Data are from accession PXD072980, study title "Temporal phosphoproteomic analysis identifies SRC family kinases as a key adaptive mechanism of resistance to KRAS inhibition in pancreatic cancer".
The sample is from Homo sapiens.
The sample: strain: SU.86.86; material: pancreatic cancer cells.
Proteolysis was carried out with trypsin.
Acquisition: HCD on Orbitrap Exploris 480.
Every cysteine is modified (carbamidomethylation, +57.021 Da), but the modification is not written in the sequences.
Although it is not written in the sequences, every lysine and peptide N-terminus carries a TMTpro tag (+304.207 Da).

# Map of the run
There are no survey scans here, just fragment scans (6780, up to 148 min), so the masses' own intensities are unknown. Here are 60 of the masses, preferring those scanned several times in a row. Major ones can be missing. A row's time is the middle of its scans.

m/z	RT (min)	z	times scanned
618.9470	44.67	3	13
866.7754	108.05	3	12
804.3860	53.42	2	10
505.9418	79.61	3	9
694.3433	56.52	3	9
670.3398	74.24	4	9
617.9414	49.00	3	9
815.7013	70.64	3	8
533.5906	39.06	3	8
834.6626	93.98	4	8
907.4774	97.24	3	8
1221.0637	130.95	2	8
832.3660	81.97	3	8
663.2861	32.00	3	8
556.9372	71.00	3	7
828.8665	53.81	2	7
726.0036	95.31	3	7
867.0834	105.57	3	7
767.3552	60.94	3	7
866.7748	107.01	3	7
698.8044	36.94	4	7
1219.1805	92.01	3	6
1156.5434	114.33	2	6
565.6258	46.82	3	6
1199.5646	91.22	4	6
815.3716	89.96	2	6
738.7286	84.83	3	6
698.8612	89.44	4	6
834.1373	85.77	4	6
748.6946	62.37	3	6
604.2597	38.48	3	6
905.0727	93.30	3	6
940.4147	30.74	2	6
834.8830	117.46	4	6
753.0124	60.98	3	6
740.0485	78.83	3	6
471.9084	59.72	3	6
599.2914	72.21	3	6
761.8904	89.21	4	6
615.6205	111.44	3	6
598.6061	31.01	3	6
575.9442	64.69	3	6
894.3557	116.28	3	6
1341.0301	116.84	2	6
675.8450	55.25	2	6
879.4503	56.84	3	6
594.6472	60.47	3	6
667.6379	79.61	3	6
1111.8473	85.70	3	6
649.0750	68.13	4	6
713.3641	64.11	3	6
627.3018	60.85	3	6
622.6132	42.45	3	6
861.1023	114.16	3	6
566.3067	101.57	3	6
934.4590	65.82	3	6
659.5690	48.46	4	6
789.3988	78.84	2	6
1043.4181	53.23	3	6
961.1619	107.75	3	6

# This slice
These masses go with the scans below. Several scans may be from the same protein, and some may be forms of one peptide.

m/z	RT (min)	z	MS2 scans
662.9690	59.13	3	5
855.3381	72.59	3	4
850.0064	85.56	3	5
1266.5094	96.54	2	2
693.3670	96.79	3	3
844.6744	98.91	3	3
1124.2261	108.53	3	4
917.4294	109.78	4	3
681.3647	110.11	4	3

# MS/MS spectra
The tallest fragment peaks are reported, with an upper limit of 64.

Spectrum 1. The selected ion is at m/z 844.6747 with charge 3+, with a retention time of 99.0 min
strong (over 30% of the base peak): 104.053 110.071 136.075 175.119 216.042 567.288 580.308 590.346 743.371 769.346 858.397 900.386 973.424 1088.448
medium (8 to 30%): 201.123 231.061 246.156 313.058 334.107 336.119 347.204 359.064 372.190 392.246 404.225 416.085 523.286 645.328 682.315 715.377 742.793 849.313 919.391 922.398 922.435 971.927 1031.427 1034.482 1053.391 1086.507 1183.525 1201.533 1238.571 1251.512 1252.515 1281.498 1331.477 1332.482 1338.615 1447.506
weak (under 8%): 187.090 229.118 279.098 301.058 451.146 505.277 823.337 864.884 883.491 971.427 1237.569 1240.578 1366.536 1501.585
Best candidate: SMGYDDLDY[+79.9663]GMMSDYGTAR
Match probability: 99%
Fragment annotation:
b(6)+	973.42
immonium Y	136.08
y(8)+	900.39
y(5)+	567.29
b(3)+	580.31
y(7)+	769.35
y(10)+	1088.45
immonium Y(ph)	216.04
y(1)+	175.12
b(5)+	858.40
immonium M	104.05
b(4)+	743.37
b(1)+	392.25
b(2)+	523.29
b(8)+	1201.53
y(6)+	682.32
y(9)+	1031.43
internal-DY[+79.9663]	359.06
internal-DY[+79.9663]G	416.09
b(7)+	1086.51
y(4)+	404.23
internal-DL-CO	201.12
y(3)+	347.20
internal-DD	231.06
y(11)+ isotope	1332.48
internal-MSD	334.11
a(4)+	715.38
b(8)-H2O+	1183.53
y(11)+	1331.48
y(2)+	246.16
internal-GYD	336.12
b(10)+	1501.59
internal-Y[+79.9663]G	301.06
b(2)-H2O+	505.28
internal-GYDD	451.15
internal-DL	229.12
internal-YD	279.10

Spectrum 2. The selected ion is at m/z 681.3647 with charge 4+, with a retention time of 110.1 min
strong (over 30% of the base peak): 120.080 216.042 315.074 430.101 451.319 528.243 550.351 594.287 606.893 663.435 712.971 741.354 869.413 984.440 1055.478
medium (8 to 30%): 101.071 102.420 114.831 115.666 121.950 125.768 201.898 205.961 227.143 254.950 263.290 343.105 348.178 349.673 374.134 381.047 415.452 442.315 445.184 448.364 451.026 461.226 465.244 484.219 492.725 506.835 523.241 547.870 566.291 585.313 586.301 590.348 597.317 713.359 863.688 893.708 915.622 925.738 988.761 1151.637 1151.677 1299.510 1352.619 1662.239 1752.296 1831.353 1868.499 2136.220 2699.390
Best candidate: CEFQDAY[+79.9663]VLLSEKK
Match probability: 99%
Fragment annotation:
y(4)++	550.35
y(6)++	663.44
b(2)+	594.29
y(5)++	606.89
b(3)+	741.35
immonium Y(ph)	216.04
immonium F	120.08
y(7)++	712.97
y(1)+	451.32
b(4)+	869.41
internal-AY[+79.9663]	315.07
internal-DAY[+79.9663]	430.10
b(5)+	984.44
b(6)+	1055.48
b(1)+	465.24
immonium Q	101.07
y(2)++	442.32
a(3)+	713.36
internal-Y[+79.9663]V	343.11
a(2)+	566.29
y(3)++	506.84

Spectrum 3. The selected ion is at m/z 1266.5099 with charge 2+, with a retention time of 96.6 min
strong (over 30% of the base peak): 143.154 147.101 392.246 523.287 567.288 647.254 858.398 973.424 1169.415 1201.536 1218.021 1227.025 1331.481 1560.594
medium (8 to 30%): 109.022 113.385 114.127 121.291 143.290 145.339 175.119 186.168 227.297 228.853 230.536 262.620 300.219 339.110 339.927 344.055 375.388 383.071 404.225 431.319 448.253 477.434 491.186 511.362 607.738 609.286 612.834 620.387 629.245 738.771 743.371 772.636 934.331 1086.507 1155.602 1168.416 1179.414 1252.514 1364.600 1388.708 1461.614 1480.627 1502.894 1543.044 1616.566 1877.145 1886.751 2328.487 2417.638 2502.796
Same neutral mass as scan 1, at another charge, but 2 min earlier. A modification may sit on another residue here, which would move the fragments between the two sites. Recurring here: that scan's b(4)+, b(5)+, b(6)+, b(7)+, b(8)+, y(1)+, y(4)+ and y(11)+.
Best candidate: SMGYDDLDYGMMSDY[+79.9663]GTAR
Match probability: 90%
Other possibilities: SMGYDDLDYGMMS[+79.9663]DYGTAR (5%)
The peaks do not settle the modification site.
Fragment annotation for the first candidate:
y(5)+	647.25
y(11)+	1331.48
b(5)+	858.40
b(6)+	973.42
b(1)+	392.25
b(8)+	1201.54
b(2)+	523.29
y(10)+ isotope	1169.42
y(10)+	1168.42
b(9)+	1364.60
b(4)+	743.37
y(1)+	175.12
b(7)+	1086.51
y(4)+	404.23
y(5)-H2O+	629.25

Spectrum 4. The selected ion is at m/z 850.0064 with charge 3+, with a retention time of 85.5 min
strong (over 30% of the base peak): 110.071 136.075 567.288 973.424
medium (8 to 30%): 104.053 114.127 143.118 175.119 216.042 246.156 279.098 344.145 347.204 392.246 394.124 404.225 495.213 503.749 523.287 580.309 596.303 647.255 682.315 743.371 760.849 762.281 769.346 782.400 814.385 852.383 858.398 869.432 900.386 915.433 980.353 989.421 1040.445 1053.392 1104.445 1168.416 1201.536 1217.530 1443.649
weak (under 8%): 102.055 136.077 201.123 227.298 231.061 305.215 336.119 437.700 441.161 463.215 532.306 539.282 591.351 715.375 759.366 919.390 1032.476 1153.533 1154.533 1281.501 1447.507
Against scan 3, this peptide measures about 15.99 Da heavier. The peaks in common include scan 3's b(1)+, y(1)+ and y(4)+. Moved by the same mass: that scan's b(2)+ to 539.28, b(4)+ to 759.37, b(6)+ to 989.42, b(8)+ to 1217.53.
Best candidate: SM[+15.9949]GYDDLDY[+79.9663]GMMSDYGTAR
Match probability: 60%
Other possibilities: SM[+15.9949]GYDDLDYGMMSDY[+79.9663]GTAR (35%)
The peaks do not settle the modification site.
Fragment annotation for the first candidate:
immonium Y	136.08
y(5)+	567.29
b(6)+	989.42
b(1)+	392.25
y(1)+	175.12
y(7)+	769.35
immonium M	104.05
y(4)+	404.23
b(8)+	1217.53
internal-YDD	394.12
b(3)+	596.30
immonium Y(ph)	216.04
y(8)+	900.39
y(6)+	682.32
y(2)+	246.16
internal-DDL	344.15
y(3)+	347.20
internal-GYD	336.12
b(8)-CH4SO+ isotope	1154.53
b(3)-CH4SO+	532.31
b(4)+	759.37
tag ion	305.22
b(2)+	539.28
b(8)-CH4SO+	1153.53

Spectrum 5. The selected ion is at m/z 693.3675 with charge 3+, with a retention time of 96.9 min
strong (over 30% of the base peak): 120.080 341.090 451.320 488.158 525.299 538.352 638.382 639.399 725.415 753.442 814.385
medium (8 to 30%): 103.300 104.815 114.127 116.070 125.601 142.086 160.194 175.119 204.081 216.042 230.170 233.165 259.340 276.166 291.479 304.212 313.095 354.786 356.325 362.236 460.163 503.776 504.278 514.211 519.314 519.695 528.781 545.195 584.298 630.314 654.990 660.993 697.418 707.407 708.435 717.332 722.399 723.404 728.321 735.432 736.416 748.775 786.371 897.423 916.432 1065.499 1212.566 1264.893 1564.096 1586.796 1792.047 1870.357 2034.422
Best candidate: GYISPY[+79.9663]FINTSK
Match probability: 99%
Fragment annotation:
immonium F	120.08
b(4)+	725.42
internal-PY[+79.9663]	341.09
y(1)+	451.32
b(3)+	638.38
y(4)+	753.44
b(2)+	525.30
y(3)+	639.40
internal-PY[+79.9663]F	488.16
y(2)+	538.35
internal-PY[+79.9663]-CO	313.10
y(4)-NH3+	736.42
b(7)+	1212.57
b(1)+	362.24
b(6)+	1065.50
a(4)+	697.42
y(4)-H2O+	735.43
immonium Y(ph)	216.04
b(4)-H2O+	707.41

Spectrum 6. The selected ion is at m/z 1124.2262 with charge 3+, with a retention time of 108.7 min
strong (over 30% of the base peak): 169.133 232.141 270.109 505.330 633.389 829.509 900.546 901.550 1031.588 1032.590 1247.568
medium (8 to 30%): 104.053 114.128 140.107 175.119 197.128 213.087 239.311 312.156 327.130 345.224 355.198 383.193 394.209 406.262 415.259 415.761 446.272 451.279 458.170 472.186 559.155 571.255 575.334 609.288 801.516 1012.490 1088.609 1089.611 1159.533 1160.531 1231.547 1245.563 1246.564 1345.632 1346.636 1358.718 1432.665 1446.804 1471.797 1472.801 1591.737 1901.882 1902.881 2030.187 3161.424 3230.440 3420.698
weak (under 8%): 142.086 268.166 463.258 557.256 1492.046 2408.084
Best candidate: TVQPVAMGPDGLPVDASSVSNNY[+79.9663]IQTLGR
Match probability: 90%
Fragment annotation:
b(3)+	633.39
b(6)+ isotope	901.55
b(6)+	900.55
internal-GPD	270.11
b(5)+	829.51
y(2)+	232.14
b(7)+ isotope	1032.59
b(2)+	505.33
b(7)+	1031.59
y(10)+ isotope	1246.56
internal-GPDG	327.13
internal-PVD	312.16
y(4)+	446.27
y(10)+	1245.56
internal-PDGL	383.19
a(5)+	801.52
b(8)+	1088.61
y(3)+	345.22
internal-SNNY[+79.9663]	559.16
y(1)+	175.12
b(1)+	406.26
y(9)-NH3++	571.26
immonium M	104.05
internal-PVA	268.17
internal-PVDASS	557.26

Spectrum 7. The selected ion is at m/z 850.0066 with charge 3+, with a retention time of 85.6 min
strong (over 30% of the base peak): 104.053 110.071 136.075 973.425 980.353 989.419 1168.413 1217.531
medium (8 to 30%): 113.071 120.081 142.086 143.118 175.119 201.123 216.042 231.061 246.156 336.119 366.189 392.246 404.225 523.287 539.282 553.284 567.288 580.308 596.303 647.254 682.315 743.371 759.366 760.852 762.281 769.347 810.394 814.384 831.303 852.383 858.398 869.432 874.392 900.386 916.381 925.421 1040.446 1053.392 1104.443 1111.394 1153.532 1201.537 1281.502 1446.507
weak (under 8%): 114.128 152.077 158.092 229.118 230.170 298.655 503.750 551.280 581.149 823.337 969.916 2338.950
Relative to scan 3, this peptide measures about 15.99 Da heavier. The peaks in common include scan 3's b(1)+, y(1)+, y(4)+, y(5)+ and y(10)+. Moved by the same mass: that scan's b(2)+ to 539.28, b(4)+ to 759.37, b(5)+ to 874.39, b(6)+ to 989.42, b(8)+ to 1217.53.
Best candidate: SM[+15.9949]GYDDLDYGMMSDY[+79.9663]GTAR
Match probability: 99%
Fragment annotation:
immonium Y	136.08
y(8)+	980.35
b(8)+	1217.53
b(6)+	989.42
y(10)+	1168.41
immonium M	104.05
b(1)+	392.25
y(1)+	175.12
b(3)+	596.30
y(6)+	762.28
immonium Y(ph)	216.04
b(5)+	874.39
y(2)+	246.16
y(5)+	647.25
b(2)+	539.28
b(6)-CH4SO+	925.42
y(4)+	404.23
internal-GYD	336.12
b(4)+	759.37
b(8)-CH4SO+	1153.53
y(7)-H2O+	831.30
y(9)+	1111.39
b(5)-CH4SO+	810.39
internal-DL-CO	201.12
y(12)+	1446.51
internal-DD	231.06
y(1)-NH3+	158.09
internal-DL	229.12

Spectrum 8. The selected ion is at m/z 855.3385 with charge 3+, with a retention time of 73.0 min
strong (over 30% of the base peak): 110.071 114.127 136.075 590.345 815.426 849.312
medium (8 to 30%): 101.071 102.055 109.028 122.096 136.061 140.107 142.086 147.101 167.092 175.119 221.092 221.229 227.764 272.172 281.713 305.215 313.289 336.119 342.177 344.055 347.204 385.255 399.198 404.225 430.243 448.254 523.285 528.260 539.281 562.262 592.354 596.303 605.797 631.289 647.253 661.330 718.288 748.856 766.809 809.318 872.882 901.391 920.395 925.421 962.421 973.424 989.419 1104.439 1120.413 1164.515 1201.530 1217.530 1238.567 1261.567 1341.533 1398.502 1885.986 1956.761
Relative to scan 7, this peptide measures about 16.00 Da heavier. Recurring here: that scan's b(2)+, b(3)+, b(6)+, b(8)+, y(1)+, y(4)+ and y(5)+.
Best candidate: SM[+15.9949]GYDDLDYGM[+15.9949]MSDY[+79.9663]GTAR
Match probability: 60%
Other possibilities: SM[+15.9949]GYDDLDYGMM[+15.9949]SDY[+79.9663]GTAR (40%)
The peaks do not settle the modification site.
Fragment annotation for the first candidate:
immonium Y	136.08
y(7)+	849.31
b(6)+	989.42
y(1)+	175.12
b(6)-CH4SO+	925.42
b(3)+	596.30
y(5)+	647.25
b(8)+	1217.53
internal-GYD	336.12
b(2)+	539.28
y(10)-CH4SO+	1120.41
tag ion	305.22
y(12)-CH4SO+	1398.50
y(4)+	404.23
y(3)+	347.20

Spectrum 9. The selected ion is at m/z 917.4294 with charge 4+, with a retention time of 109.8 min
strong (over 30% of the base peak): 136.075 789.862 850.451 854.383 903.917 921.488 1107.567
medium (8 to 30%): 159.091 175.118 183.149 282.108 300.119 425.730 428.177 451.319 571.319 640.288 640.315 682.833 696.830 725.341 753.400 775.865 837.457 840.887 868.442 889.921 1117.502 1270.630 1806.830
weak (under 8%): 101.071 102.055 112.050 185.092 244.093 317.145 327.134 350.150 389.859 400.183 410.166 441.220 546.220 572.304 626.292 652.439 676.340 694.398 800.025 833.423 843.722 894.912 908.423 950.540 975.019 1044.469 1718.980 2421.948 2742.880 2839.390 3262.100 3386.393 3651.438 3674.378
Best candidate: LRSY[+79.9663]EDMIGEEVPSDQYYWAPLAQHER
Match probability: 99%
Fragment annotation:
b(11)++	854.38
y(7)+	850.45
immonium Y	136.08
y(8)+	921.49
b(12)++	903.92
y(9)+	1107.57
b(10)++	789.86
y(10)+	1270.63
immonium W	159.09
y(7)++	425.73
internal-PSDQ	428.18
b(9)++	725.34
y(5)+	640.32
b(8)++	696.83
b(12)+	1806.83
internal-PSD	300.12
b(7)++	640.29
b(16)++	1117.50
y(6)+	753.40
y(1)+	175.12
internal-PSD-H2O	282.11
b(12)-H2O++	894.91
internal-YW	350.15
y(7)-NH3+	833.42
immonium Q	101.07
b(15)-H2O++	1044.47
internal-PS	185.09
y(3)+	441.22
internal-YY	327.13
immonium E	102.06
internal-DQ	244.09
internal-PLAQHE	676.34

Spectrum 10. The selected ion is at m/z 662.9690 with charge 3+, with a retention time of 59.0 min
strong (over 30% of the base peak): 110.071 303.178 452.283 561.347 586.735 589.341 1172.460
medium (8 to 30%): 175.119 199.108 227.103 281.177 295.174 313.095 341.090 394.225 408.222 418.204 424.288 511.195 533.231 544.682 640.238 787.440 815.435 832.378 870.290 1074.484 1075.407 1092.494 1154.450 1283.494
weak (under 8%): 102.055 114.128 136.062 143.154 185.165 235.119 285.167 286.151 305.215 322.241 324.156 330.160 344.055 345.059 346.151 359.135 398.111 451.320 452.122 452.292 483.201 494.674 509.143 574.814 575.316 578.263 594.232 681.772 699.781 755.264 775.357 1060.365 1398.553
Best candidate: FHPEPY[+79.9663]GLEDDQR
Match probability: 99%
Fragment annotation:
b(2)+	589.34
y(2)+	303.18
y(9)++	586.74
b(1)+	452.28
y(9)+	1172.46
immonium H	110.07
a(2)+	561.35
b(4)+	815.44
y(3)+	418.20
internal-PE-CO	199.11
b(2)++	295.17
y(7)+	832.38
b(4)++	408.22
a(1)+	424.29
internal-PE	227.10
internal-PY[+79.9663]	341.09
y(8)+	1075.41
y(1)+	175.12
internal-PY[+79.9663]-CO	313.10
a(4)+	787.44
y(4)+	533.23
internal-PY[+79.9663]GL	511.20
internal-PY[+79.9663]GLE	640.24
y(9)-H2O+	1154.45
y(10)-H2O+	1283.49
y(2)-NH3+	286.15
y(11)+	1398.55
internal-HP	235.12
internal-PY[+79.9663]G	398.11
internal-PY[+79.9663]GLED	755.26
immonium E	102.06
y(2)-H2O+	285.17
y(6)+	775.36
b(6)++	578.26
internal-PEP	324.16
tag ion	305.22
y(11)++	699.78

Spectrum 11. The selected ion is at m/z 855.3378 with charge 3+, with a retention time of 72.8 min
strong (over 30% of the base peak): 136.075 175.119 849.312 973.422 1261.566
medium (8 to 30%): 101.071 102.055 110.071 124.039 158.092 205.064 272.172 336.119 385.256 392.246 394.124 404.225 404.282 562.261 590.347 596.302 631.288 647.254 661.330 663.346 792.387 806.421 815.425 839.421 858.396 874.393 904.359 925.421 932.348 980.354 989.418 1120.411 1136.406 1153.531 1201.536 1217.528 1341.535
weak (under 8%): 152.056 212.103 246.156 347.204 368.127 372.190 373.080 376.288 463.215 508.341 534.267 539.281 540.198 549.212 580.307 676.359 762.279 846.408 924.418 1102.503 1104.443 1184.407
Relative to scan 7, the neutral mass is about 15.99 Da heavier. Recurring here: scan 7's b(6)+, b(8)+, y(1)+, y(2)+, y(4)+, y(5)+, y(6)+ and y(8)+. Moved by the same mass: scan 7's y(10)+ to 1184.41.
Best candidate: SM[+15.9949]GYDDLDYGM[+15.9949]MSDY[+79.9663]GTAR
Match probability: 95%
Fragment annotation:
immonium Y	136.08
y(7)+	849.31
y(1)+	175.12
b(8)+	1217.53
b(6)+	989.42
y(8)+	980.35
b(8)-CH4SO+	1153.53
b(3)+	596.30
y(5)+	647.25
y(10)-CH4SO+	1120.41
y(4)+	404.23
b(1)+	392.25
internal-M[+15.9949]G	205.06
b(5)+	874.39
b(6)-CH4SO+	925.42
internal-YDD	394.12
y(1)-NH3+	158.09
internal-GYD	336.12
y(10)+	1184.41
b(2)+	539.28
y(2)+	246.16
y(3)+	347.20
internal-M[+15.9949]GY	368.13
b(7)+	1102.50
y(6)+	762.28

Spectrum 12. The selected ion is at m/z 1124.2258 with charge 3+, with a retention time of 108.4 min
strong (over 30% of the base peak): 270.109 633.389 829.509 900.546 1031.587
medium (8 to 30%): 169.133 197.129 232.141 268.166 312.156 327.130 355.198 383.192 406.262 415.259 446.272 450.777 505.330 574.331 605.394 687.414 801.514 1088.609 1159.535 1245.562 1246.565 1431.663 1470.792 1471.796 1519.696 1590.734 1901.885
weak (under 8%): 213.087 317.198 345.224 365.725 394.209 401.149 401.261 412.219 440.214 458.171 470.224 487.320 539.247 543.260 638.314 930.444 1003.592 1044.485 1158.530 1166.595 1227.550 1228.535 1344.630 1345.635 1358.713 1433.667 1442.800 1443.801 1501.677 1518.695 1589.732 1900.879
The same precursor as scan 6 and at about the same time. Shared peaks include that scan's b(5)+, b(6)+, b(7)+, b(8)+, y(2)+, y(3)+, y(4)+ and y(10)+.
Best candidate: TVQPVAMGPDGLPVDASSVSNNY[+79.9663]IQTLGR
Match probability: 99%
Fragment annotation:
b(3)+	633.39
b(5)+	829.51
b(6)+	900.55
b(7)+	1031.59
internal-GPD	270.11
y(10)+ isotope	1246.57
y(10)+	1245.56
b(2)+	505.33
b(8)+	1088.61
y(2)+	232.14
internal-PV-CO	169.13
internal-PVD	312.16
y(4)+	446.27
internal-PDGL	383.19
y(5)+	574.33
internal-GPDG	327.13
y(17)+ isotope	1901.89
b(1)+	406.26
internal-PVA	268.17
a(3)+	605.39
a(5)+	801.51
y(6)+	687.41
y(12)+	1431.66
internal-PV	197.13
b(12)+	1470.79
y(9)+ isotope	1159.54
y(17)+	1900.88
y(27)++	1433.67
internal-PD	213.09
y(3)+	345.22
internal-PVDAS	470.22
internal-MGPD	401.15
y(9)+	1158.53
y(11)+ isotope	1345.64
y(11)+	1344.63
a(7)+	1003.59
y(8)+	1044.49
b(2)-H2O+	487.32
y(14)+	1589.73
y(13)+	1518.70
y(7)+	930.44
y(10)-NH3+	1228.54
y(10)-H2O+	1227.55
a(12)+	1442.80
y(13)-NH3+	1501.68

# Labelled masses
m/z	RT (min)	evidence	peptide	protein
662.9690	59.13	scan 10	FHPEPY[+79.9663]GLEDDQR	CTNND1
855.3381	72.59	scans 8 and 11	SM[+15.9949]GYDDLDYGM[+15.9949]MSDY[+79.9663]GTAR	CTNND1
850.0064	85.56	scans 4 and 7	SM[+15.9949]GYDDLDYGMMSDY[+79.9663]GTAR	CTNND1
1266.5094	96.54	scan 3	SMGYDDLDYGMMSDY[+79.9663]GTAR (site uncertain)	CTNND1
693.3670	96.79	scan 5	GYISPY[+79.9663]FINTSK	HSPD1
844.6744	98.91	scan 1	SMGYDDLDY[+79.9663]GMMSDYGTAR	CTNND1
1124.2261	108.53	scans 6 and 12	TVQPVAMGPDGLPVDASSVSNNY[+79.9663]IQTLGR	CTNND1
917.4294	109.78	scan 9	LRSY[+79.9663]EDMIGEEVPSDQYYWAPLAQHER	CTNND1
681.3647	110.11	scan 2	CEFQDAY[+79.9663]VLLSEKK	HSPD1

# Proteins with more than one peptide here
- Scans 1, 3, 4, 6, 7, 8, 9, 10, 11 and 12: 4 peptides of Catenin delta-1 (CTNND1, O60716). These scans cover residues 152-180, 275-306 and 318-344 of its 968 residues.
- Scans 2 and 5: 2 peptides of 60 kDa heat shock protein, mitochondrial (HSPD1, P10809). These scans cover residues 222-233 and 237-250 of its 573 residues.